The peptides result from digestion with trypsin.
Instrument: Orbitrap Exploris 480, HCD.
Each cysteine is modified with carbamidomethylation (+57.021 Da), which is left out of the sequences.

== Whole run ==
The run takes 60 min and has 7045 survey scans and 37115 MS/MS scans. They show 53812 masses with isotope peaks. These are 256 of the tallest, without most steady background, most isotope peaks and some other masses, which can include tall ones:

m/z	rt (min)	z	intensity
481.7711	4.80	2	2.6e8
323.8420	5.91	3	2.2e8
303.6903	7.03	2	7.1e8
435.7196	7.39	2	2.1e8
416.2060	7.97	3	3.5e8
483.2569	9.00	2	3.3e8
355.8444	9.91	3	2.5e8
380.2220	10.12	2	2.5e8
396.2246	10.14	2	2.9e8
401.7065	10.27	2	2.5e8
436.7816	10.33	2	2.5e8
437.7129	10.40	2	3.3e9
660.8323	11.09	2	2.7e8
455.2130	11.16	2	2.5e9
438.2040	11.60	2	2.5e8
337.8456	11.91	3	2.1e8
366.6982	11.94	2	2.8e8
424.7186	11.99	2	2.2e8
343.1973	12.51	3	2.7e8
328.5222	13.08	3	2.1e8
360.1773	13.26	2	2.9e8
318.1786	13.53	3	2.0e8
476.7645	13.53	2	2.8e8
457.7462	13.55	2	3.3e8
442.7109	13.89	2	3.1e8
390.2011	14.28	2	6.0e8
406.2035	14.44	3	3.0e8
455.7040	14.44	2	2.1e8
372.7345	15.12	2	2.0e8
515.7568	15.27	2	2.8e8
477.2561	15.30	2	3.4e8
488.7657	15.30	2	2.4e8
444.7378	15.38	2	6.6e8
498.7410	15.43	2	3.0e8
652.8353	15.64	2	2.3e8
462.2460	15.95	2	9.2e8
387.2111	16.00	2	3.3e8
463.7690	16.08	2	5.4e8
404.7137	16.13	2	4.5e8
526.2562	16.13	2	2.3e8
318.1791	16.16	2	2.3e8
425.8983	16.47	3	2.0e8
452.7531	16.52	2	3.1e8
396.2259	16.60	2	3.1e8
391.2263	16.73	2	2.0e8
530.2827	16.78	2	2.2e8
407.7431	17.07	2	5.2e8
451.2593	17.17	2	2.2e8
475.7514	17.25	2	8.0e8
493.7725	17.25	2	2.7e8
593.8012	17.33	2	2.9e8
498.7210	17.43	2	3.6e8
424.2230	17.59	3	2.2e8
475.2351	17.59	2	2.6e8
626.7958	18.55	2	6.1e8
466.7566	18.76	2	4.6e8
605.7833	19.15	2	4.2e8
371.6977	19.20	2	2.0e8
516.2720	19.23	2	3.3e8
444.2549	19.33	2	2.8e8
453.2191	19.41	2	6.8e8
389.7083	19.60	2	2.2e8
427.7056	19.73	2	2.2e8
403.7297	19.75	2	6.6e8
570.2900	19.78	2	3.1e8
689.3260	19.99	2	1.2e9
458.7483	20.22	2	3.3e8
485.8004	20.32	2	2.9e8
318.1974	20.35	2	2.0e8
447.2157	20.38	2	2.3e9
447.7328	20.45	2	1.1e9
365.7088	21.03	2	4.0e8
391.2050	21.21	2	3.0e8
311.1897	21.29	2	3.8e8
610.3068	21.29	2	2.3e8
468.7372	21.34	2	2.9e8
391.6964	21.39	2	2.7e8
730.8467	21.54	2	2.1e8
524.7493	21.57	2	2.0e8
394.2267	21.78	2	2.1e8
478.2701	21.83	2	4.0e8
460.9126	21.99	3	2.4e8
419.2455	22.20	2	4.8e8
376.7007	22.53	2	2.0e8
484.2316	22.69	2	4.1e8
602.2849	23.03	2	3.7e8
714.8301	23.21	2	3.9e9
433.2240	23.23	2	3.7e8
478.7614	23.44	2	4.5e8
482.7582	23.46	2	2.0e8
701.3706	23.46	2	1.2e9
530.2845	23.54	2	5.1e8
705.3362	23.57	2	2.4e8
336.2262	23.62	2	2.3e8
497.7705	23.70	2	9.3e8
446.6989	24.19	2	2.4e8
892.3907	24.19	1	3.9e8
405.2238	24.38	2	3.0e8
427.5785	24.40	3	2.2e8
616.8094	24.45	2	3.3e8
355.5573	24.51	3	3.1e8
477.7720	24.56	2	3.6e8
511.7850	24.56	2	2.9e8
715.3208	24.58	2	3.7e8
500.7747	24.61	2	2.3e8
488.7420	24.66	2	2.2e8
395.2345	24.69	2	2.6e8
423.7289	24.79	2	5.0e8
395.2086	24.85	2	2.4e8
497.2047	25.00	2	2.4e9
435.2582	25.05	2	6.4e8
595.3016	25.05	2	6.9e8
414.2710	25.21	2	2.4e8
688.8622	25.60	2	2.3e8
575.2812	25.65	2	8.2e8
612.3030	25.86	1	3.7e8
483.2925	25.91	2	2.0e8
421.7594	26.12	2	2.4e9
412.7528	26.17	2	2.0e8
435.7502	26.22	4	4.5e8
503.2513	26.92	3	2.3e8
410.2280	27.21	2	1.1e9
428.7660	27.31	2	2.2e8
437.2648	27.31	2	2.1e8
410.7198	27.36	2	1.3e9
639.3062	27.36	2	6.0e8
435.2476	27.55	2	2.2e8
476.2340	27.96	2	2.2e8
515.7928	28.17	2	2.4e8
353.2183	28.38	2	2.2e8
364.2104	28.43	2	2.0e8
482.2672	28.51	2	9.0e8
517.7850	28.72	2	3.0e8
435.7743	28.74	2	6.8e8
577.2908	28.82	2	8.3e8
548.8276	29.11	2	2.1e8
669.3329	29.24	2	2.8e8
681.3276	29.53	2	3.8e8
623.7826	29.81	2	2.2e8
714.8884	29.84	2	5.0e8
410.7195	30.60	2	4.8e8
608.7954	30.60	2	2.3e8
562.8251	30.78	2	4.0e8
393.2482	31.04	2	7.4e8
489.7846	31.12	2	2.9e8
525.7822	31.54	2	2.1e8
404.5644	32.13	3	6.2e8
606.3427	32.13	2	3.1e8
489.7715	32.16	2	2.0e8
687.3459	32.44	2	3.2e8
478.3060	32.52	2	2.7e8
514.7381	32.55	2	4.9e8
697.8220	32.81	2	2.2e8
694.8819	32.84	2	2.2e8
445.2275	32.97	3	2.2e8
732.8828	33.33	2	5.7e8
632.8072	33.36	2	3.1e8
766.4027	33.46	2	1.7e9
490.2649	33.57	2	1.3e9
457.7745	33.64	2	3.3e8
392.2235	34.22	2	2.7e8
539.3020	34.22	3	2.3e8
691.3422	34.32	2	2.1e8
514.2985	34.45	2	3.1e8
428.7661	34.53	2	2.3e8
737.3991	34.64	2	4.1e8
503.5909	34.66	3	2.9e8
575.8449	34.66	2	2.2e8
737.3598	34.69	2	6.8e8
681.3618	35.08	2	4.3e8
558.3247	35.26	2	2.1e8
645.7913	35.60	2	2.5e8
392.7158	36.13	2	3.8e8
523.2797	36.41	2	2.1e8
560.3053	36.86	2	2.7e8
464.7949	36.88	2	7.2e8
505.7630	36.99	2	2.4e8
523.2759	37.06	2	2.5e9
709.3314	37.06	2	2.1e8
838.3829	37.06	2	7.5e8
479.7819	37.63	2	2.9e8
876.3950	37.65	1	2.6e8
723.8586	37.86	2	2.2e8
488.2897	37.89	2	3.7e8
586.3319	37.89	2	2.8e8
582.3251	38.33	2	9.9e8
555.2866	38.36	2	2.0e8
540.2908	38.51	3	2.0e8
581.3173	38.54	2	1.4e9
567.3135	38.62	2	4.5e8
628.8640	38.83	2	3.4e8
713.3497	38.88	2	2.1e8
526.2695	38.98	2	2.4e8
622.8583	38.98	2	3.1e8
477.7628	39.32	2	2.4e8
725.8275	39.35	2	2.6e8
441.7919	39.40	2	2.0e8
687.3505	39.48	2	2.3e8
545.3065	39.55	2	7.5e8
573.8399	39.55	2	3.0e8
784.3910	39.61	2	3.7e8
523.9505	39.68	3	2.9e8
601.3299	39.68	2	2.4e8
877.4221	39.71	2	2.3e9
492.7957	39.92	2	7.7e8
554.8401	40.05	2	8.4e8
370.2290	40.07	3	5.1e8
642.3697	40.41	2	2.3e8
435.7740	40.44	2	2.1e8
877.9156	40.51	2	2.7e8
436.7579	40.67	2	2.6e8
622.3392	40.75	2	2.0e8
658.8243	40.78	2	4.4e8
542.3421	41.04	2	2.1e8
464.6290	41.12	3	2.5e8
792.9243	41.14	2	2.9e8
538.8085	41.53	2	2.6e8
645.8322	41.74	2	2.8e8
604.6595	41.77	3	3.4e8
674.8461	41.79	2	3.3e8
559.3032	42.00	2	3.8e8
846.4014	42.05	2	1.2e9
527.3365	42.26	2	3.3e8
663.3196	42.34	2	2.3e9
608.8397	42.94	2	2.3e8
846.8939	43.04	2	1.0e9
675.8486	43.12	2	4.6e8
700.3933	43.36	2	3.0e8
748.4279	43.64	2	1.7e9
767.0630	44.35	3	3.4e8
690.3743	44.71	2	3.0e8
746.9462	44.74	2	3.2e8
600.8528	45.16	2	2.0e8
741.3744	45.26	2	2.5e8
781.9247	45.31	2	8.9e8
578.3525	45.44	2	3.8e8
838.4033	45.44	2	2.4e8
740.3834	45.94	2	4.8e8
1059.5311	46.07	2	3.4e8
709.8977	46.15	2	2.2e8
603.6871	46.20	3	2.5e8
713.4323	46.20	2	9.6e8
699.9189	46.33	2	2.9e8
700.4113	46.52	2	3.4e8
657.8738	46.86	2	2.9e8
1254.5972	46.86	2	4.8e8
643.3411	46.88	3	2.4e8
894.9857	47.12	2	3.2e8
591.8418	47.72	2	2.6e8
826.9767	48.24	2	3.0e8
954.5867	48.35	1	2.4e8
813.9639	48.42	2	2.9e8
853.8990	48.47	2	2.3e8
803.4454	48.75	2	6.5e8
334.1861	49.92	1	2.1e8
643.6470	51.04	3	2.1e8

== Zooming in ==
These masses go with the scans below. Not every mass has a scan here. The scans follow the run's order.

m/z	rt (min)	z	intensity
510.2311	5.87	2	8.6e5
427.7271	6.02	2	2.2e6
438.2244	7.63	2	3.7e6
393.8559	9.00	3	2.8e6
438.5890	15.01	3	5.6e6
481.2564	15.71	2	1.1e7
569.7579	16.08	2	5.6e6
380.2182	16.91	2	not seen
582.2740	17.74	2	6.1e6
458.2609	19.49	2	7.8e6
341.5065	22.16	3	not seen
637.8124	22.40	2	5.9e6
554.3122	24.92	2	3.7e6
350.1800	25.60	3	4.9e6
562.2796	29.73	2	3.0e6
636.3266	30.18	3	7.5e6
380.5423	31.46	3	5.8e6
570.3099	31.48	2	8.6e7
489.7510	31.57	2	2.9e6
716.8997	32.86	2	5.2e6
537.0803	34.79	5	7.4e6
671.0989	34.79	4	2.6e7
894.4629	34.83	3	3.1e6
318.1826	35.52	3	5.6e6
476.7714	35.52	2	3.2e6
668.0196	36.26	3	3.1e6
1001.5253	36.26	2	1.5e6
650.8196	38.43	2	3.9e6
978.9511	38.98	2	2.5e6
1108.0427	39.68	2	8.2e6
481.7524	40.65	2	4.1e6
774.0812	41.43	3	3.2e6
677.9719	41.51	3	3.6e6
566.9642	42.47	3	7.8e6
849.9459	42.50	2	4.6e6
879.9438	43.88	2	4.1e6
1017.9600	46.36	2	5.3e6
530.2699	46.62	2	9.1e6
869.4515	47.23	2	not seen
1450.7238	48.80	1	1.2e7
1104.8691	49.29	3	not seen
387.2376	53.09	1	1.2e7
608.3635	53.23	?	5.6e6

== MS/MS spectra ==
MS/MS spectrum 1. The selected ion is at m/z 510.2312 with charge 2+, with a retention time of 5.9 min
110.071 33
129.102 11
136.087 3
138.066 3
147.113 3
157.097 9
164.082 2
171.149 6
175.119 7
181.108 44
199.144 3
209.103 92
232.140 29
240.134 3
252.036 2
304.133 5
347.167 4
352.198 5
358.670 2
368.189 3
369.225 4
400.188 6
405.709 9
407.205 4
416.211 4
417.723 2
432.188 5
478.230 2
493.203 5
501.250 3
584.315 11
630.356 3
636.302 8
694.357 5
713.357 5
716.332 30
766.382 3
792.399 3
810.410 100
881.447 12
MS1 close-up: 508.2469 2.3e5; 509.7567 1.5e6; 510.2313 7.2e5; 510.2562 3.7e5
Proposed peptides:
1. GVM[Oxidation]PSNENR (very low, 30%)
2. other (medium, 70%)
Ions assigned: a2 (129.102), b2 (157.097), y1 (175.119), b3-CH4SO (240.134), b3 (304.133), y6++ (358.670), y7-CH4SO++ (400.188), y7++ (432.188), parent-CH4SO++ (478.230), y6 (716.332)

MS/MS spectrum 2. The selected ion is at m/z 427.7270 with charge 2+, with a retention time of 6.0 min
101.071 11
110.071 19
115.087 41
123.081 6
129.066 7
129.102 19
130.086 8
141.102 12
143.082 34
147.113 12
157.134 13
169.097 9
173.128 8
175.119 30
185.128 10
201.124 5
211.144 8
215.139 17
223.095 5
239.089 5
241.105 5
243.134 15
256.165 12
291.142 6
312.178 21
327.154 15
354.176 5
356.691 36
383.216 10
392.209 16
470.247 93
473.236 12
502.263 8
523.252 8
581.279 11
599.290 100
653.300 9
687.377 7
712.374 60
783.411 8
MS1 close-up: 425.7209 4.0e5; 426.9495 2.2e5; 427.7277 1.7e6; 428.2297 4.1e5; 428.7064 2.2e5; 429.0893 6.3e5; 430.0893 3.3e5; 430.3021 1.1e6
Proposed peptides:
1. AALESAHR (high, 99%)
Ions assigned: Imm-H (110.071), a2 (115.087), b2 (143.082), int AL-CO (157.134), y1 (175.119), int AL (185.128), int LE-CO (215.139), int LE (243.134), b3 (256.165), y5-H2O++ (291.142), y2 (312.178), y6++ (356.691), y3 (383.216), y7++ (392.209), y4 (470.247), y5-H2O (581.279), y5 (599.290), y6 (712.374), y7 (783.411)

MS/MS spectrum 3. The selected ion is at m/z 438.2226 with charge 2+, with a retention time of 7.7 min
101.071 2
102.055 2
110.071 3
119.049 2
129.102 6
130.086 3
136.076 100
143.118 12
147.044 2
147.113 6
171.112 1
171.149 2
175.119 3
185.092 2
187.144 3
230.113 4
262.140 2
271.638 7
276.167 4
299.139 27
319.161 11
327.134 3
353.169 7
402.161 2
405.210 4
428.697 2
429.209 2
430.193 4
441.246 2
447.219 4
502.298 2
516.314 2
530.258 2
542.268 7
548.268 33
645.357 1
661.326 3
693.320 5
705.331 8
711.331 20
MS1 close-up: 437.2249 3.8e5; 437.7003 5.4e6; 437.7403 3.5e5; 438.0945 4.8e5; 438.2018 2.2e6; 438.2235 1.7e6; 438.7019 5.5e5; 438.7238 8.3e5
Proposed peptides:
1. GIYHETR (fairly high, 85%)
2. other (very low, 15%)
Ions assigned: Imm-E (102.055), Imm-H (110.071), Imm-Y (136.076), a2 (143.118), b2 (171.112), y1 (175.119), y4++ (271.638), y2 (276.167), y5++ (353.169), y3 (405.210), y4 (542.268), y5 (705.331)

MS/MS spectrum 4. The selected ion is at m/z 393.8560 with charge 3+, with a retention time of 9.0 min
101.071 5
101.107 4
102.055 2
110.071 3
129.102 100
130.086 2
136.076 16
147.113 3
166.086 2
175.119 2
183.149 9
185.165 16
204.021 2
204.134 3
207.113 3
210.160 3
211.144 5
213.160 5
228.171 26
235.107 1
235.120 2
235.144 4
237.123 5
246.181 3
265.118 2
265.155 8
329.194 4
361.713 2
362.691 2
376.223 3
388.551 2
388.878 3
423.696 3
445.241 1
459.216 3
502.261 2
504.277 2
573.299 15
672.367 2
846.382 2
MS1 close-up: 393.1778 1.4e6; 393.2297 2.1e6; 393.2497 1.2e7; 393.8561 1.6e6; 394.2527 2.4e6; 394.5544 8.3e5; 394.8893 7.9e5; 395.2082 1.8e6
Proposed peptides:
1. VYAGEQHPHAA (low, 45%)
2. TGDDGVTTQTGK (very low, 15%)
3. other (low, 40%)
Ions assigned (best match): Imm-Q (101.071), Imm-E (102.055), Imm-H (110.071), Imm-Y (136.076), a2 (235.144), y8++ (423.696), y9++ (459.216), y8 (846.382)

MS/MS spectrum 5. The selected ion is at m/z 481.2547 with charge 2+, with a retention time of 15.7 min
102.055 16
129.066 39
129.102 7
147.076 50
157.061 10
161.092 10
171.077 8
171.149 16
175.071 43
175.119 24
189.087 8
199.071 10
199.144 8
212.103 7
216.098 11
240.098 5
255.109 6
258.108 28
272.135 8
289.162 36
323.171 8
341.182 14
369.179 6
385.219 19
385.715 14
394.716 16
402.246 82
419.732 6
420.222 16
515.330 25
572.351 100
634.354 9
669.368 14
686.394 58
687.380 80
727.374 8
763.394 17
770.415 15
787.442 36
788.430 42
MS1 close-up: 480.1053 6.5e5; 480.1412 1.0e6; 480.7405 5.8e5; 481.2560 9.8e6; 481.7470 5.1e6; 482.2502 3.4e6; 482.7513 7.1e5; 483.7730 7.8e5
Proposed peptides:
1. SSTNGLINR (high, 99%)
Ions assigned: a2 (147.076), b2-H2O (157.061), int ST-CO (161.092), int ST-H2O (171.077), b2 (175.071), y1 (175.119), int ST (189.087), int TN (216.098), b3-H2O (258.108), y2-NH3 (272.135), y2 (289.162), y3-NH3 (385.219), y7-NH3++ (385.715), y3 (402.246), y4 (515.330), y5 (572.351), y6-NH3 (669.368), y6 (686.394), y7-NH3 (770.415), y7 (787.442)

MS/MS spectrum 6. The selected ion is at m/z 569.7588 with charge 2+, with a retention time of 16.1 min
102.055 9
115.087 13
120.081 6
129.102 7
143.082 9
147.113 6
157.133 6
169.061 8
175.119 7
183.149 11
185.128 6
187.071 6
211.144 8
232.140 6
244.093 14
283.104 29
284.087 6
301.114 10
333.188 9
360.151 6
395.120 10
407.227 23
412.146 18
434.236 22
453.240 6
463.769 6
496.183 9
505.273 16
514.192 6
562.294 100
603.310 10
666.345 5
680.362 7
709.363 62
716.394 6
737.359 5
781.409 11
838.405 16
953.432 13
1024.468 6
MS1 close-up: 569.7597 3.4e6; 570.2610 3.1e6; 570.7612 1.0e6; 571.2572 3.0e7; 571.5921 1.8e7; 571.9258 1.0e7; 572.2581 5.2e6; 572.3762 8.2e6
Proposed peptides:
1. Q[Deamidated]GNEFGATTGR (medium, 65%)
2. QGN[Deamidated]EFGATTGR (very low, 30%)
Ions assigned (best match): a1 (102.055), Imm-F (120.081), b2-H2O (169.061), y1 (175.119), b2 (187.071), y2 (232.140), int NE (244.093), b3-H2O (283.104), b3-NH3 (284.087), b3 (301.114), y3 (333.188), b4-H2O (412.146), y4 (434.236), y5 (505.273), y6 (562.294), y7 (709.363), y8 (838.405)

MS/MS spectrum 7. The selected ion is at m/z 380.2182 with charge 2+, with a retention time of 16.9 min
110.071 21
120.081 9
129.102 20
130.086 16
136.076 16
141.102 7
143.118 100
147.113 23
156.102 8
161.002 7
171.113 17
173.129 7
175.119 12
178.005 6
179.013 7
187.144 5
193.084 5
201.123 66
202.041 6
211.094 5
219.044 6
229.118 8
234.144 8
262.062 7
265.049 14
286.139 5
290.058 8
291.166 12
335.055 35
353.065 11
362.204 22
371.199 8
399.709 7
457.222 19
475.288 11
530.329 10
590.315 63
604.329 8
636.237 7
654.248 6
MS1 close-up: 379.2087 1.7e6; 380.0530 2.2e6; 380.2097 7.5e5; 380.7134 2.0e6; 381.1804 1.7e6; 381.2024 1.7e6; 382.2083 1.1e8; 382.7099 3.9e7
Proposed peptides: unknown

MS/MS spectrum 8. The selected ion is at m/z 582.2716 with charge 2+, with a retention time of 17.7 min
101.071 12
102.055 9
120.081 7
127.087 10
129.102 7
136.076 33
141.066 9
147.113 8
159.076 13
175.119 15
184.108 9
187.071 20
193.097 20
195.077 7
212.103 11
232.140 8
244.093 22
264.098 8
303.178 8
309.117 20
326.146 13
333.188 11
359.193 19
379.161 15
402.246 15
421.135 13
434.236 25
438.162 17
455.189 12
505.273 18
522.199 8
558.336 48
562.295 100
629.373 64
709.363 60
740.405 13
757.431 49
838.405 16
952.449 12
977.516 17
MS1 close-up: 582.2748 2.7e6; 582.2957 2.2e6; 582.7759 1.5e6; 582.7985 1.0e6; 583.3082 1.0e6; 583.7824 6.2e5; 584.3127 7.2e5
Proposed peptides:
1. [Delta:H(2)C(2)]-QGNEFGATTGR (fairly high, 85%)
2. other (very low, 15%)
Ions assigned: Imm-Q (101.071), Imm-E (102.055), Imm-F (120.081), a1 (127.087), int TG-H2O (141.066), int TG (159.076), y1 (175.119), a2 (184.108), b2-NH3 (195.077), b2 (212.103), y2 (232.140), int NE (244.093), b3-NH3 (309.117), b3 (326.146), y3 (333.188), y4 (434.236), b4-NH3 (438.162), b4 (455.189), y5 (505.273), y6 (562.295), y7 (709.363), y8 (838.405), y9 (952.449)

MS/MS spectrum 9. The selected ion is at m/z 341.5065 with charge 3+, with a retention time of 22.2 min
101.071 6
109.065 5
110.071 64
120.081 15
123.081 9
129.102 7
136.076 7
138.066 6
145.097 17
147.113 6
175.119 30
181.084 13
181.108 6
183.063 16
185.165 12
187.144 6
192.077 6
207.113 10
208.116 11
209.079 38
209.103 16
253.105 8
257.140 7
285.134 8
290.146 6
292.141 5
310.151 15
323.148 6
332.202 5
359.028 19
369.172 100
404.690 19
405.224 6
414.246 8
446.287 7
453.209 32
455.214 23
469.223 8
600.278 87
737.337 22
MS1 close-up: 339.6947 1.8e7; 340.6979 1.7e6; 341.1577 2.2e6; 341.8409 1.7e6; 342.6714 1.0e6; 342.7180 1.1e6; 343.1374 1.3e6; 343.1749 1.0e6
Proposed peptides:
1. LTAHFYDR (high, 99%)
Ions assigned: Imm-H (110.071), Imm-F (120.081), Imm-Y (136.076), y1 (175.119), int AH-CO (181.108), a2 (187.144), int AH (209.103), int HF-CO (257.140), int HF (285.134), y2 (290.146), int TAH-H2O (292.141), int TAH (310.151), y5++ (369.172), y6++ (404.690), b4-H2O (405.224), y3 (453.209), y7++ (455.214), y4 (600.278), y5 (737.337)

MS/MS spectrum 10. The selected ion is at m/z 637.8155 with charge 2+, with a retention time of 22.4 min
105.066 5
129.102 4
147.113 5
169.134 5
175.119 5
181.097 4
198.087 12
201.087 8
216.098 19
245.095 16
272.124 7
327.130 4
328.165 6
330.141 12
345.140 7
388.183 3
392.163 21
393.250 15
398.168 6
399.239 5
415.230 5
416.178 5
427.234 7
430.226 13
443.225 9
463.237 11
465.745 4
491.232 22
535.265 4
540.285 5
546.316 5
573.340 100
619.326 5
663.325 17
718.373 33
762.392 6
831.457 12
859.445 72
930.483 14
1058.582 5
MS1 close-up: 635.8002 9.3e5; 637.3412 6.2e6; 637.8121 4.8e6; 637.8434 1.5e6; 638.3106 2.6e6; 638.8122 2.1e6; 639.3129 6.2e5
Proposed peptides:
1. GSAEAPVGASICR (fairly high, 90%)
Ions assigned: y1 (175.119), b3-H2O (198.087), b3 (216.098), int AEA (272.124), b4-H2O (327.130), b4 (345.140), a5 (388.183), b5-H2O (398.168), b5 (416.178), y8++ (430.226), y9++ (465.745), y4 (535.265), y6 (663.325), y7 (762.392), y8 (859.445), y9 (930.483)

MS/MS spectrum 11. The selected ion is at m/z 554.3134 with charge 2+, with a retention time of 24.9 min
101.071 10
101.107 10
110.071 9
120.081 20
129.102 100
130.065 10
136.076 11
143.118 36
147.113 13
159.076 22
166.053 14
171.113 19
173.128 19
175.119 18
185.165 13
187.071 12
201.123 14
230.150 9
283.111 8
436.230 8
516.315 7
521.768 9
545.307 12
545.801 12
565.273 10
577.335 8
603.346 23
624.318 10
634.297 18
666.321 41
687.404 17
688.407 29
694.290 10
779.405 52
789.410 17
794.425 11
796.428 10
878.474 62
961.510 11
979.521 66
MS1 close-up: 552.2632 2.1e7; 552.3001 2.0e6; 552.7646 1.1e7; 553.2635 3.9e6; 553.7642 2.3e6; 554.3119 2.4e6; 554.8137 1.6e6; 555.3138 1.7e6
Proposed peptides:
1. KTVLTEFNR (high, 99%)
Ions assigned: a1 (101.107), Imm-F (120.081), int TV-CO (173.128), y1 (175.119), int TV (201.123), b2 (230.150), y3 (436.230), parent-H2O++ (545.307), parent-NH3++ (545.801), y4 (565.273), y5 (666.321), y6 (779.405), y7 (878.474), y8-H2O (961.510), y8 (979.521)

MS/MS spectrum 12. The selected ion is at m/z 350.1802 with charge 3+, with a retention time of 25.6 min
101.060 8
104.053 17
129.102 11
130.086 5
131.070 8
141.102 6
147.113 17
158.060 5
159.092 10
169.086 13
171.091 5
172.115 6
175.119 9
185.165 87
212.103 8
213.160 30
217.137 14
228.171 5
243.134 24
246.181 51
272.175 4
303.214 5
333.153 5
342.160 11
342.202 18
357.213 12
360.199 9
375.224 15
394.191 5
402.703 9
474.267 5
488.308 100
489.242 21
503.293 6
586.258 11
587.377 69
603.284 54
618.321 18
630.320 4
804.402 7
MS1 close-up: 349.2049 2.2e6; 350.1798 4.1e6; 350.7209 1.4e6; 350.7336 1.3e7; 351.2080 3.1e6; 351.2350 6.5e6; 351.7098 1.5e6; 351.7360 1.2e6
Proposed peptides:
1. MIWDAEKR (fairly high, 85%)
2. other (very low, 15%)
Ions assigned: Imm-M (104.053), Imm-W (159.092), y1 (175.119), a2 (217.137), y2 (303.214), y6-NH3++ (394.191), y6++ (402.703), y4 (503.293), y5 (618.321), y6 (804.402)

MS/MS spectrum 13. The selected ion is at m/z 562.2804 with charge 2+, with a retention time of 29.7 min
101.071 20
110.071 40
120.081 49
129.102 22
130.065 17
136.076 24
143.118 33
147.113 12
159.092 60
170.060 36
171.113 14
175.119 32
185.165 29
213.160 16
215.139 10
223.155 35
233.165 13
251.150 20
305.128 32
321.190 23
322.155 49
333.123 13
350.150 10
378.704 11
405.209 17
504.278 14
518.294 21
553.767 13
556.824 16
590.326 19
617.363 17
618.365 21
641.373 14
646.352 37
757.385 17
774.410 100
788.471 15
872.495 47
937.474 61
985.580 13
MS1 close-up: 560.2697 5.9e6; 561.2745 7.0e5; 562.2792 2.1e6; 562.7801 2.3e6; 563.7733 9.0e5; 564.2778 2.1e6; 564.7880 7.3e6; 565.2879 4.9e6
Proposed peptides:
1. WYQQLTER (high, 99%)
Ions assigned: Imm-Q (101.071), Imm-Y (136.076), Imm-W (159.092), y1 (175.119), int LT (215.139), a2 (322.155), b2 (350.150), y6-H2O++ (378.704), y3 (405.209), y4 (518.294), parent-NH3++ (553.767), y5 (646.352), y6-NH3 (757.385), y6 (774.410), y7 (937.474)

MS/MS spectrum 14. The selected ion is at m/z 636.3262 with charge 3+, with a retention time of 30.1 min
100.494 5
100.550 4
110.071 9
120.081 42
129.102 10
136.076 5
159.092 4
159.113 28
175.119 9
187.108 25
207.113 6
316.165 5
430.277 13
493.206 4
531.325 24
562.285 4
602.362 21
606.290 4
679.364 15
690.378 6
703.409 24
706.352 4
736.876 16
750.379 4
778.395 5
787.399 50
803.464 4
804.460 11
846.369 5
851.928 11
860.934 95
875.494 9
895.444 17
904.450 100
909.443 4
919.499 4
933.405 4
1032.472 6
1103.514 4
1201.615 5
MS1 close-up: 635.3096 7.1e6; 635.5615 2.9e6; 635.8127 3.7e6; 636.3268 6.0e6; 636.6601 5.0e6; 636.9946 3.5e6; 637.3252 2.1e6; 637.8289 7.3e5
Proposed peptides:
1. VSFTDRPGGDATTATGVVR (high, 99%)
Ions assigned: Imm-F (120.081), a2 (159.113), y1 (175.119), b2 (187.108), b3-H2O (316.165), y4 (430.277), y5 (531.325), y6 (602.362), y14++ (679.364), y7 (703.409), b6 (706.352), y15++ (736.876), y16-H2O++ (778.395), y16++ (787.399), y8 (804.460), y17-H2O++ (851.928), y17++ (860.934), y9 (875.494), y18-H2O++ (895.444), y18++ (904.450), b10 (1032.472), b11 (1103.514), y13 (1201.615)

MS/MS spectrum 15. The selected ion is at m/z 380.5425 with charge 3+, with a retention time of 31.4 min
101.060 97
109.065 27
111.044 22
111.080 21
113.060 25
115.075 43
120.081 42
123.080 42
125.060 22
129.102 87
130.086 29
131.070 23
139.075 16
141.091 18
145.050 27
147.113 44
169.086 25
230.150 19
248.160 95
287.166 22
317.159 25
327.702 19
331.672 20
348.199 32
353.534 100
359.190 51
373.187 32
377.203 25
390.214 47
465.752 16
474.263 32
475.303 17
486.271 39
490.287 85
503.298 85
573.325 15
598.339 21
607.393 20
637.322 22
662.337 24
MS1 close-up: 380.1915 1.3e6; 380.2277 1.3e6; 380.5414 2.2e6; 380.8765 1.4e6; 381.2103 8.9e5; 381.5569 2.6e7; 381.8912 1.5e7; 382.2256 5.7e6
Proposed peptides:
1. KFNLM[Oxidation]LETK (high, 99%)
Ions assigned: Imm-F (120.081), y1-H2O (129.102), y1-NH3 (130.086), y1 (147.113), y2-H2O (230.150), y2 (248.160), b5-NH3++ (317.159), y3-H2O (359.190), b3-NH3 (373.187), y3 (377.203), b3 (390.214), a4 (475.303), b4-NH3 (486.271), y4 (490.287), b4 (503.298), y5-CH4SO (573.325), y5 (637.322)

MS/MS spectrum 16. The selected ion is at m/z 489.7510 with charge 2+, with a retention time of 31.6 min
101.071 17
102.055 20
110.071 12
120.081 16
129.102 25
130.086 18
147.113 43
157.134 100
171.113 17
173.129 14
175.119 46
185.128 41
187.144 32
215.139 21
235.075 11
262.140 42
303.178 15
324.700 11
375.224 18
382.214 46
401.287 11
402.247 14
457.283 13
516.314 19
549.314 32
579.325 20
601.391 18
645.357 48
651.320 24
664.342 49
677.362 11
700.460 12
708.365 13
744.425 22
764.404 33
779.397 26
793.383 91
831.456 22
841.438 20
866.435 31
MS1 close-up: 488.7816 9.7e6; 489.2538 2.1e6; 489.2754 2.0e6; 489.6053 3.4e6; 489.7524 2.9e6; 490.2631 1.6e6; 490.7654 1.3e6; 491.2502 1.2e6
Proposed peptides:
1. M[Oxidation]SVEDIIR (high, 99%)
Ions assigned: Imm-E (102.055), y1 (175.119), b2 (235.075), y3 (401.287), y4 (516.314), y5 (645.357), y6 (744.425), y7 (831.456)

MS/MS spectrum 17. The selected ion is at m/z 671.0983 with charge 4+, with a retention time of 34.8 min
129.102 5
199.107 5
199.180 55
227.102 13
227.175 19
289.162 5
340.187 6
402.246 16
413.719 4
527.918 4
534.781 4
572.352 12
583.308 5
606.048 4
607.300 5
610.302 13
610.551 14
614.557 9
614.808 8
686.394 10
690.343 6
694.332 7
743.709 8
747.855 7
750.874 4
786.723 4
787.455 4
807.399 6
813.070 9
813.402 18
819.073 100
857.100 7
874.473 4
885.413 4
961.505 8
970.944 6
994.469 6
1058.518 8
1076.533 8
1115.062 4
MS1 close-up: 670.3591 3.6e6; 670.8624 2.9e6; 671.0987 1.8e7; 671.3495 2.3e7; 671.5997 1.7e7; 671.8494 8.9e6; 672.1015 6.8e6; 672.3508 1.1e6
Against scan 5, the neutral mass is about 1719.87 Da heavier. The peaks in common include scan 5's y2, y3, y5 and y6.
Proposed peptides:
1. ILPELKDDKEISSHDSSTNGLINR (high, 99%)
Ions assigned: int PE-CO (199.107), a2 (199.180), int PE (227.102), b2 (227.175), y2 (289.162), int LPE (340.187), y3 (402.246), y5 (572.352), int PELKD (583.308), y11++ (607.300), y22++++ (614.557), y22++++ 13C (614.808), y6 (686.394), y13++ (694.332), y20+++ (743.709), y14++ (750.874), y21+++ (786.723), y22+++ (819.073), y8 (874.473), y9 (961.505), y18++ (994.469), y19++ (1058.518), y10 (1076.533), y20++ (1115.062)

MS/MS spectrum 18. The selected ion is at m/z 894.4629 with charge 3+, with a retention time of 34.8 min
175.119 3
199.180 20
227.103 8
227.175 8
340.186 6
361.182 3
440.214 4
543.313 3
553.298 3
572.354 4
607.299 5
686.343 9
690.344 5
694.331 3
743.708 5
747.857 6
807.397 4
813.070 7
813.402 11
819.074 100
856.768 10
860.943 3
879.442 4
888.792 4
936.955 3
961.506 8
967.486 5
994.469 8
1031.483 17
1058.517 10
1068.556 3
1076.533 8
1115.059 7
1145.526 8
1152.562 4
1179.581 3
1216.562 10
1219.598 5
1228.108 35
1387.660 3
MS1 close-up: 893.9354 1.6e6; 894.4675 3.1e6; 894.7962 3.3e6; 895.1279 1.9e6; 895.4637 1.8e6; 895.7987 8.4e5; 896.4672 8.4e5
Same neutral mass as scan 17, at another charge and at about the same time. The peaks in common include scan 17's y9, y10, y11++, y13++, y18++, y19++, y20++ and y22+++.
Proposed peptides:
1. ILPELKDDKEISSHDSSTNGLINR (high, 99%)
Ions assigned: y1 (175.119), a2 (199.180), b2 (227.175), int LPE (340.186), y5 (572.354), y11++ (607.299), y13++ (694.331), y22+++ (819.074), y23+++ (856.768), b15++ (860.943), y16++ (879.442), parent-NH3+++ (888.792), y17++ (936.955), y9 (961.506), y18++ (994.469), y19++ (1058.517), y10 (1076.533), y20++ (1115.059), y21++ (1179.581), y22-NH3++ (1219.598), y22++ (1228.108), y13 (1387.660)

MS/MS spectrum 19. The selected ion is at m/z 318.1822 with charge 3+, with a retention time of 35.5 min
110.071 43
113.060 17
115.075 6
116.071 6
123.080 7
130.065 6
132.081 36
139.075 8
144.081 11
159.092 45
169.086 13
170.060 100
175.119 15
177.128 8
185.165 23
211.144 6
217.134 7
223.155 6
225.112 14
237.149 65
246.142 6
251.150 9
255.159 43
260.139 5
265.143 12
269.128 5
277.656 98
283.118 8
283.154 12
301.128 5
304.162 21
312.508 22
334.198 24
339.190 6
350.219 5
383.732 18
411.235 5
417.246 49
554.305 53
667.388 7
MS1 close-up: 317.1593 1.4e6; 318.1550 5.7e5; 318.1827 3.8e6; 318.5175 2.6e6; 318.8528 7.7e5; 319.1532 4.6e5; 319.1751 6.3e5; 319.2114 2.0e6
Proposed peptides:
1. RELHELR (fairly high, 95%)
Ions assigned: Imm-H (110.071), y1 (175.119), b4-NH3++ (260.139), b2-NH3 (269.128), y4++ (277.656), parent-NH3+++ (312.508), y5++ (334.198), y3 (417.246), y4 (554.305), y5 (667.388)

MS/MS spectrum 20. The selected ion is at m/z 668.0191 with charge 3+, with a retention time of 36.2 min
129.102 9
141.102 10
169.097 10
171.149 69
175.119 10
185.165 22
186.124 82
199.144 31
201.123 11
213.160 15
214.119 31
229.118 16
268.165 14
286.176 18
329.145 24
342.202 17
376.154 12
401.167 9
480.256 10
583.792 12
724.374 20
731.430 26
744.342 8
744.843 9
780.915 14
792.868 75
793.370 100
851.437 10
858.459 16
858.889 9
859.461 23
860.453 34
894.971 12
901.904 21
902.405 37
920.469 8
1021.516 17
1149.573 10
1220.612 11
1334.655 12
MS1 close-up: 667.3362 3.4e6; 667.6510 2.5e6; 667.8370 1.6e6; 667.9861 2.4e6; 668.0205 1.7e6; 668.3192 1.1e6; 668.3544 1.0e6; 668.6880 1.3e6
Proposed peptides:
1. NVDIILNAQTTEVKGDGSK (high, 99%)
Ions assigned: y1-H2O (129.102), a2 (186.124), b2 (214.119), b3 (329.145), int DII (342.202), y14++ (724.374), y15++ (780.915), y17++ (894.971), y9 (920.469), y10 (1021.516), y11 (1149.573), y12 (1220.612), y13 (1334.655)

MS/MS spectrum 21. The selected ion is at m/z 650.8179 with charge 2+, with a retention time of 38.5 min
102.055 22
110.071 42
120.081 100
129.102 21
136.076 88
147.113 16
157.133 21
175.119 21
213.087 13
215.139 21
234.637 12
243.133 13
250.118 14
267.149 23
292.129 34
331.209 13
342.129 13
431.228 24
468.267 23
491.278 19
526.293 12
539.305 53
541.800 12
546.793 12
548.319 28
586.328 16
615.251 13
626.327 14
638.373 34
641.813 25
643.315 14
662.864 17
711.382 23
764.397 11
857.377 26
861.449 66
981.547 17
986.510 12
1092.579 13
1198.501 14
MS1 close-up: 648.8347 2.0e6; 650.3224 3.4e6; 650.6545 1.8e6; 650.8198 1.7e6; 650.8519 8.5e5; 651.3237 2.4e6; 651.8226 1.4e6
Proposed peptides:
1. QGEFQYPIYR (fairly high, 90%)
Ions assigned: Imm-E (102.055), Imm-F (120.081), Imm-Y (136.076), y1 (175.119), y4 (548.319), parent-H2O++ (641.813), y5 (711.382), y7 (986.510)

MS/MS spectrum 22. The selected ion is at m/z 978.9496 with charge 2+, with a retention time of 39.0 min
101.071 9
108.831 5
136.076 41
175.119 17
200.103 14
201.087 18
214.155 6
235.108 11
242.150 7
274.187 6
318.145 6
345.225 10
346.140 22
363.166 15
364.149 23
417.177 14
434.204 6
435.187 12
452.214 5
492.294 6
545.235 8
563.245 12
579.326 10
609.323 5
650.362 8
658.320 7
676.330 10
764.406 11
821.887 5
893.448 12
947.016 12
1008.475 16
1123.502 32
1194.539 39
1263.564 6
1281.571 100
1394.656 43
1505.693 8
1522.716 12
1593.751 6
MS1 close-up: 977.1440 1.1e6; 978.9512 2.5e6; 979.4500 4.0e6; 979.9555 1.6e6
Proposed peptides:
1. EAYAQLSADDENASFAVR (high, 99%)
Ions assigned: Imm-Q (101.071), Imm-Y (136.076), y1 (175.119), int AQ (200.103), b2 (201.087), int QL-CO (214.155), int AY (235.108), int QL (242.150), y2 (274.187), y3 (345.225), b3-H2O (346.140), int YAQ (363.166), b3 (364.149), b4-H2O (417.177), int AYAQ (434.204), b4 (435.187), y4 (492.294), b5-H2O (545.235), b5 (563.245), y5 (579.326), y6 (650.362), b6-H2O (658.320), b6 (676.330), y7 (764.406), y8 (893.448), y9 (1008.475), y10 (1123.502), y11 (1194.539), y12-H2O (1263.564), y12 (1281.571), y13 (1394.656), y14-NH3 (1505.693), y14 (1522.716), y15 (1593.751)

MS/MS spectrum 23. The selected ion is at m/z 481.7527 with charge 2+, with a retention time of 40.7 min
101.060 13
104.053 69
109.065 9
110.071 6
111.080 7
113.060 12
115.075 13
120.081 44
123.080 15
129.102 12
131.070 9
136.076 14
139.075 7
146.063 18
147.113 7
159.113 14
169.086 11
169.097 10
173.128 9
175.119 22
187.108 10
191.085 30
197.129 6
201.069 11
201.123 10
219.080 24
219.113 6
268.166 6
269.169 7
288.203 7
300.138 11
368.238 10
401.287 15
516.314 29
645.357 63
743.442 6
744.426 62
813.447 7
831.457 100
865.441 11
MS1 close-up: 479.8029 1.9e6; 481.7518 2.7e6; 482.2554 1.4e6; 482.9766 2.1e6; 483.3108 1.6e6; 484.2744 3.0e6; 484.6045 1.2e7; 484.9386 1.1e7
Against scan 16, this peptide measures about 16.00 Da lighter. The peaks in common include scan 16's y1, y3, y4, y5, y6 and y7. Moved by the same mass: that scan's b2 to 219.080.
Proposed peptides:
1. MSVEDIIR (high, 99%)
Ions assigned: Imm-M (104.053), int SV-CO (159.113), int SV-H2O (169.097), y1 (175.119), int SV (187.108), a2 (191.085), b2-H2O (201.069), b2 (219.080), y2 (288.203), b3-H2O (300.138), y3 (401.287), y4 (516.314), y5 (645.357), y6 (744.426), y7-H2O (813.447), y7 (831.457)

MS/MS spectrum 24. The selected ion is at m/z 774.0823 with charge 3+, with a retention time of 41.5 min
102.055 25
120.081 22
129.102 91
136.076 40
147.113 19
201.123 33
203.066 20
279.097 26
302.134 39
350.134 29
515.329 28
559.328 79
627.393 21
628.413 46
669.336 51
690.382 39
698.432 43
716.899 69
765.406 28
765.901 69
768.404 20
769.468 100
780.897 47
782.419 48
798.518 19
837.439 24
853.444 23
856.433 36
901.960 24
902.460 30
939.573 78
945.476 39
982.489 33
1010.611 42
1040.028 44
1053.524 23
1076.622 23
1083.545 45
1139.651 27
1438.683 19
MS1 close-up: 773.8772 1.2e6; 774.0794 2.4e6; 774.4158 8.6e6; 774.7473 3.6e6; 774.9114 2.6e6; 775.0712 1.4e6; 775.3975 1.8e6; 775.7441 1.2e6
Proposed peptides:
1. KIYDAVYEAQEAGIAAVRPGAK (high, 99%)
Ions assigned: Imm-E (102.055), y1-H2O (129.102), Imm-Y (136.076), y1 (147.113), y2-NH3 (201.123), int YDA (350.134), y6 (627.393), b6 (690.382), y7 (698.432), parent-NH3+++ (768.404), y8 (769.468), b7 (853.444), y10 (939.573), b8 (982.489), y11 (1010.611), y20++ (1040.028), b9 (1053.524), y12 (1139.651), b13 (1438.683)

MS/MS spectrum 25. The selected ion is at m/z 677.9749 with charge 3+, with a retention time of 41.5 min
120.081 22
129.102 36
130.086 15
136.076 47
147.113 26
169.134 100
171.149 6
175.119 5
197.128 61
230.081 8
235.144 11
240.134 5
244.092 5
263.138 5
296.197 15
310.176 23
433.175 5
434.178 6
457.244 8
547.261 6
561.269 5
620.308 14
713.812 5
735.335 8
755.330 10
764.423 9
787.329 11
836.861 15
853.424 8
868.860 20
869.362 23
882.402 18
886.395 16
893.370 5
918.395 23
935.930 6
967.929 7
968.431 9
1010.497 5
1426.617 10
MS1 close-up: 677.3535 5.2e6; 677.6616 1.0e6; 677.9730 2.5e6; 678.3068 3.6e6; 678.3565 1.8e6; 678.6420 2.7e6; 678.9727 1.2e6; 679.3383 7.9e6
Proposed peptides:
1. PVVYM[Oxidation]GDDEKFDYFYK (high, 99%)
Ions assigned: Imm-F (120.081), y1-H2O (129.102), y1-NH3 (130.086), Imm-Y (136.076), y1 (147.113), a2 (169.134), b2 (197.128), int VY-CO (235.144), int VY (263.138), b3 (296.197), y2 (310.176), y3 (457.244), y8-H2O++ (561.269), y4 (620.308), y11++ (713.812), y5 (735.335), y12-CH4SO++ (755.330), y12++ (787.329), y13-CH4SO++ (836.861), y13++ (868.860), y13++ 13C (869.362), y6 (882.402), y14-CH4SO++ (886.395), b8 (893.370), y14++ (918.395), y15-CH4SO++ (935.930), y15++ (967.929), y15++ 13C (968.431), y7 (1010.497), y11 (1426.617)

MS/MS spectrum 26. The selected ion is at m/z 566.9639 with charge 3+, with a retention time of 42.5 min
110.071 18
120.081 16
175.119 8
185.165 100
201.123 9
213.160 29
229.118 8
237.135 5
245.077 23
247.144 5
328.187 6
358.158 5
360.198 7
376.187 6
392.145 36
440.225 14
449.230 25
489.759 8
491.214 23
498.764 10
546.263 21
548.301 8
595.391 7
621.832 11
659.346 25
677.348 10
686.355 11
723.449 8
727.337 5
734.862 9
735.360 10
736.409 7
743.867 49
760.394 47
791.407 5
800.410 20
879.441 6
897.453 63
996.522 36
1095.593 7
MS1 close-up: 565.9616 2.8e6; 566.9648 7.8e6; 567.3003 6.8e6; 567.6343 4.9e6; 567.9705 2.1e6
Proposed peptides:
1. VLDEFVVHTLGENAR (high, 99%)
Ions assigned: Imm-H (110.071), Imm-F (120.081), y1 (175.119), a2 (185.165), int LD-CO (201.123), b2 (213.160), int LD (229.118), int VH (237.135), int DE (245.077), int FV (247.144), b3 (328.187), int LDE (358.158), y3 (360.198), int EFV (376.187), int DEF (392.145), y8-H2O++ (440.225), y8++ (449.230), y9-H2O++ (489.759), int DEFV (491.214), y9++ (498.764), y5 (546.263), y10++ (548.301), y11++ (621.832), y6 (659.346), y12-H2O++ (677.348), y12++ (686.355), y13-H2O++ (734.862), y13-NH3++ (735.360), y13++ (743.867), y7 (760.394), y14-H2O++ (791.407), y14++ (800.410), y8-H2O (879.441), y8 (897.453), y9 (996.522), y10 (1095.593)

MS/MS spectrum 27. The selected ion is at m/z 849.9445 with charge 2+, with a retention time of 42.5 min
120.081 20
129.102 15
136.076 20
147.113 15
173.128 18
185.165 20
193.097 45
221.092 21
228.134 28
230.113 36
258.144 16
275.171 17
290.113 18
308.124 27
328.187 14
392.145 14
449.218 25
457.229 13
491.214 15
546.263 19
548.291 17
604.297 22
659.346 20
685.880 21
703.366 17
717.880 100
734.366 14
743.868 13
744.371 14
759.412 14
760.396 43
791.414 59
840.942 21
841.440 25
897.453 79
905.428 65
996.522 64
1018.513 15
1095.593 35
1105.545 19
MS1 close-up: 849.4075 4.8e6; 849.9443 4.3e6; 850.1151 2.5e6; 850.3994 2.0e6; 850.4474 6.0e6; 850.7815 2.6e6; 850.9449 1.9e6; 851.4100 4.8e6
Same neutral mass as scan 26, at another charge and at about the same time. Shared peaks include that scan's b3, y5, y6, y7, y8, y9, y10 and y13++.
Proposed peptides:
1. VLDEFVVHTLGENAR (high, 99%)
Ions assigned: Imm-F (120.081), a2 (185.165), b3 (328.187), int DEF (392.145), b4 (457.229), int DEFV (491.214), y5 (546.263), b5 (604.297), y6 (659.346), b6 (703.366), y13++ (743.868), y13++ 13C (744.371), y7 (760.396), parent-H2O++ (840.942), parent-H2O++ 13C (841.440), y8 (897.453), y9 (996.522), y10 (1095.593)

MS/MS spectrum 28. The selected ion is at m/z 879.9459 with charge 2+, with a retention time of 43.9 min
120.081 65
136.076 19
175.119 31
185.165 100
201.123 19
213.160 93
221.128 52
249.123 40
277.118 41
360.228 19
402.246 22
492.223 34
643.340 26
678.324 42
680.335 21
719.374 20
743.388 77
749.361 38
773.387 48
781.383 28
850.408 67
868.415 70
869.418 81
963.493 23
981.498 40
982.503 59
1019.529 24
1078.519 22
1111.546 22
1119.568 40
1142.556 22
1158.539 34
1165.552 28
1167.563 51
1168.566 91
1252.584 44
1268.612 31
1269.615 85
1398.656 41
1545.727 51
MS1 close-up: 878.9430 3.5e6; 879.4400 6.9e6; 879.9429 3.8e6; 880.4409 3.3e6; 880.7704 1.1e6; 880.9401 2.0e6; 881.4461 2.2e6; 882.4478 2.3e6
Proposed peptides:
1. VIFETGELSTYDNIR with an M+2 precursor (high, 99%)
Ions assigned: Imm-F (120.081), Imm-Y (136.076), y1 (175.119), a2 (185.165), b2 (213.160), b3 (360.228), y3 (402.246), y5 (680.335), y6 (781.383), y7-H2O (850.408), y7 (868.415), y7 13C (869.418), y8-H2O (963.493), y8 (981.498), y8 13C (982.503), y10 (1167.563), y10 13C (1168.566), y11 (1268.612), y11 13C (1269.615)

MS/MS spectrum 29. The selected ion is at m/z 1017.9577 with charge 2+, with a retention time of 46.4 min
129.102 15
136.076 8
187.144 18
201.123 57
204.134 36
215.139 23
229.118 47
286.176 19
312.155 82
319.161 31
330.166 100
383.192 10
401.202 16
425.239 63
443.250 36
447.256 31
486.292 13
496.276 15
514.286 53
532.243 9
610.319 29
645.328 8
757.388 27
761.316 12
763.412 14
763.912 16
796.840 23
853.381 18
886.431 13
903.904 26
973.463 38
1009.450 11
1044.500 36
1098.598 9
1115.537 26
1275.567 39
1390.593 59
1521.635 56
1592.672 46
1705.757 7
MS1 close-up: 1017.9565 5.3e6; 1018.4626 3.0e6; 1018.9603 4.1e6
Proposed peptides:
1. DITLAMDCAASEFYKDGK (high, 99%)
Ions assigned: y1-H2O (129.102), Imm-Y (136.076), int IT-CO (187.144), a2 (201.123), y2 (204.134), int IT (215.139), b2 (229.118), int TLA (286.176), b3-H2O (312.155), y3 (319.161), b3 (330.166), b4-H2O (425.239), b4 (443.250), y4 (447.256), a5 (486.292), b5-H2O (496.276), b5 (514.286), y5 (610.319), b6 (645.328), y6 (757.388), y13++ (761.316), y14++ (796.840), y15++ (853.381), y7 (886.431), y16++ (903.904), y8 (973.463), parent-NH3++ (1009.450), y9 (1044.500), y10 (1115.537), y11 (1275.567), y12 (1390.593), y13 (1521.635), y14 (1592.672), y15 (1705.757)

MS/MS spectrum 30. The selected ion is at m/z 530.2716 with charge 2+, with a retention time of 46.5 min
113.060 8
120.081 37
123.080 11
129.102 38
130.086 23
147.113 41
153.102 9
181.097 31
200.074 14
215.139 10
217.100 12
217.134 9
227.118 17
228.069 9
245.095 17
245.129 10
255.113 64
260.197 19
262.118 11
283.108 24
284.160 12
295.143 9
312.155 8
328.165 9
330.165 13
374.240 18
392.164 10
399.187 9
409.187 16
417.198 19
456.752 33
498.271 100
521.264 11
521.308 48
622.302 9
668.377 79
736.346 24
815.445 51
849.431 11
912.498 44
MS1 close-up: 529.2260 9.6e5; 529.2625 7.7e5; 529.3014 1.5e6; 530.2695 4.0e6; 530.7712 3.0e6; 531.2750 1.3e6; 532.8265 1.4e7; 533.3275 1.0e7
Proposed peptides:
1. M[Oxidation]PFFFNLK (high, 99%)
Ions assigned: Imm-F (120.081), y1-H2O (129.102), y1-NH3 (130.086), y1 (147.113), b2-CH4SO (181.097), a2 (217.100), int PF-CO (217.134), b2 (245.095), int PF (245.129), y2 (260.197), int FN (262.118), int FF (295.143), b3-CH4SO (328.165), y3 (374.240), b3 (392.164), int FFN (409.187), y7++ (456.752), parent-CH4SO++ (498.271), parent-H2O++ (521.264), y4 (521.308), b5-CH4SO (622.302), y5 (668.377), b6-CH4SO (736.346), y6 (815.445), b7-CH4SO (849.431), y7 (912.498)

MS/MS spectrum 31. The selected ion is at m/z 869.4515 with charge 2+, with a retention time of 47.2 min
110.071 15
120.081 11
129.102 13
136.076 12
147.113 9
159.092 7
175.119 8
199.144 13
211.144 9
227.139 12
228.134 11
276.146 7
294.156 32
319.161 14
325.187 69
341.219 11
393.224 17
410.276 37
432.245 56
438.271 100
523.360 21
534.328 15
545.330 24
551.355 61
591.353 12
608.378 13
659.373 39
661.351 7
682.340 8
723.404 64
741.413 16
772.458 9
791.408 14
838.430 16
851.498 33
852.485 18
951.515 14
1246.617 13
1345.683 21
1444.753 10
Proposed peptides:
1. GVHVVEDDLLAALDSGK (fairly high, 90%)
Ions assigned: Imm-H (110.071), a2 (129.102), y1 (147.113), b3-H2O (276.146), b3 (294.156), b4 (393.224), y7 (661.351), y15++ (791.408), y12 (1246.617), y13 (1345.683), y14 (1444.753)

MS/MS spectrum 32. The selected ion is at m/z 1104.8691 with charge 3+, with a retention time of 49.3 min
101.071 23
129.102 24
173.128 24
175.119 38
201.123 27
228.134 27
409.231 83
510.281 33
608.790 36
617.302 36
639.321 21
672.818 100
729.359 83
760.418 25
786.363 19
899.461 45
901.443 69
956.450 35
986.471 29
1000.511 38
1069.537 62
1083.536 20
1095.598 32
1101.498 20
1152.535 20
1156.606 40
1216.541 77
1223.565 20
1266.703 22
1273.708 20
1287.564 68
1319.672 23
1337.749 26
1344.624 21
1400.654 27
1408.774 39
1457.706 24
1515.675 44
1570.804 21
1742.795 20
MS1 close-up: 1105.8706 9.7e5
Proposed peptides:
1. SLIAGHM[Dioxidation]TEIMQLLNLDLADDSLM[Oxidation]ETPHR (low, 45%)
2. SLIAGHMTEIM[Dioxidation]QLLNLDLADDSLM[Oxidation]ETPHR (low, 45%)
3. other (very low, 10%)
Ions assigned (best match): Imm-Q (101.071), a2 (173.128), y1 (175.119), b2 (201.123), int LN (228.134), y3 (409.231), y4 (510.281), b11++ (608.790), y5 (639.321), b12++ (672.818), b13++ (729.359), y6 (786.363), b16++ (899.461), y8 (986.471), parent-CH4SO+++ (1083.536), y9 (1101.498), y10-CH4SO (1152.535), y10 (1216.541), y11-CH4SO (1223.565), y11 (1287.564), b12 (1344.624), y12 (1400.654), b13 (1457.706), y13 (1515.675), b14 (1570.804), y15 (1742.795)

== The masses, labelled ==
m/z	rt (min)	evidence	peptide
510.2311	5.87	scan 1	GVM[Oxidation]PSNENR (only a guess)
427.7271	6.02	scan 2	AALESAHR
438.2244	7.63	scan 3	GIYHETR
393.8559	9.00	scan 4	VYAGEQHPHAA (only a guess)
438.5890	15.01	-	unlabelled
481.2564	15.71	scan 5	SSTNGLINR
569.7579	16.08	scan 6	Q[Deamidated]GNEFGATTGR (site uncertain)
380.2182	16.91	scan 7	unlabelled
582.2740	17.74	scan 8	[Delta:H(2)C(2)]-QGNEFGATTGR
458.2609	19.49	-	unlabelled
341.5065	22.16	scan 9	LTAHFYDR
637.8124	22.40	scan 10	GSAEAPVGASICR
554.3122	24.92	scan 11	KTVLTEFNR
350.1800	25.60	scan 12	MIWDAEKR
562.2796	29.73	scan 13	WYQQLTER
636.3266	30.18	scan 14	VSFTDRPGGDATTATGVVR
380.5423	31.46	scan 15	KFNLM[Oxidation]LETK
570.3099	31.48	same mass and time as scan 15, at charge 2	KFNLM[Oxidation]LETK
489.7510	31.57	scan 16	M[Oxidation]SVEDIIR
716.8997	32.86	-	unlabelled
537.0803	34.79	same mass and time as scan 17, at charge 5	ILPELKDDKEISSHDSSTNGLINR
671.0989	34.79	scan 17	ILPELKDDKEISSHDSSTNGLINR
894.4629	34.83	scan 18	ILPELKDDKEISSHDSSTNGLINR
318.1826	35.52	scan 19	RELHELR
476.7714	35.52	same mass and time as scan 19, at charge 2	RELHELR
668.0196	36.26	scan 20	NVDIILNAQTTEVKGDGSK
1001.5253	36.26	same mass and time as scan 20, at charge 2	NVDIILNAQTTEVKGDGSK
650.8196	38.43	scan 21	QGEFQYPIYR
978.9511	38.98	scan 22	EAYAQLSADDENASFAVR
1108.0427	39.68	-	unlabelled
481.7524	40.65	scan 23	MSVEDIIR
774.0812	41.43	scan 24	KIYDAVYEAQEAGIAAVRPGAK
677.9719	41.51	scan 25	PVVYM[Oxidation]GDDEKFDYFYK
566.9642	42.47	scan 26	VLDEFVVHTLGENAR
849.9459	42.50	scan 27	VLDEFVVHTLGENAR
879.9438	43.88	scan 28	VIFETGELSTYDNIR with an M+2 precursor
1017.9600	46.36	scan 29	DITLAMDCAASEFYKDGK
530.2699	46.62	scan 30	M[Oxidation]PFFFNLK
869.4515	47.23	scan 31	GVHVVEDDLLAALDSGK
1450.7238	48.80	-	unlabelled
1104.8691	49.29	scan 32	SLIAGHM[Dioxidation]TEIMQLLNLDLADDSLM[Oxidation]ETPHR (site uncertain)
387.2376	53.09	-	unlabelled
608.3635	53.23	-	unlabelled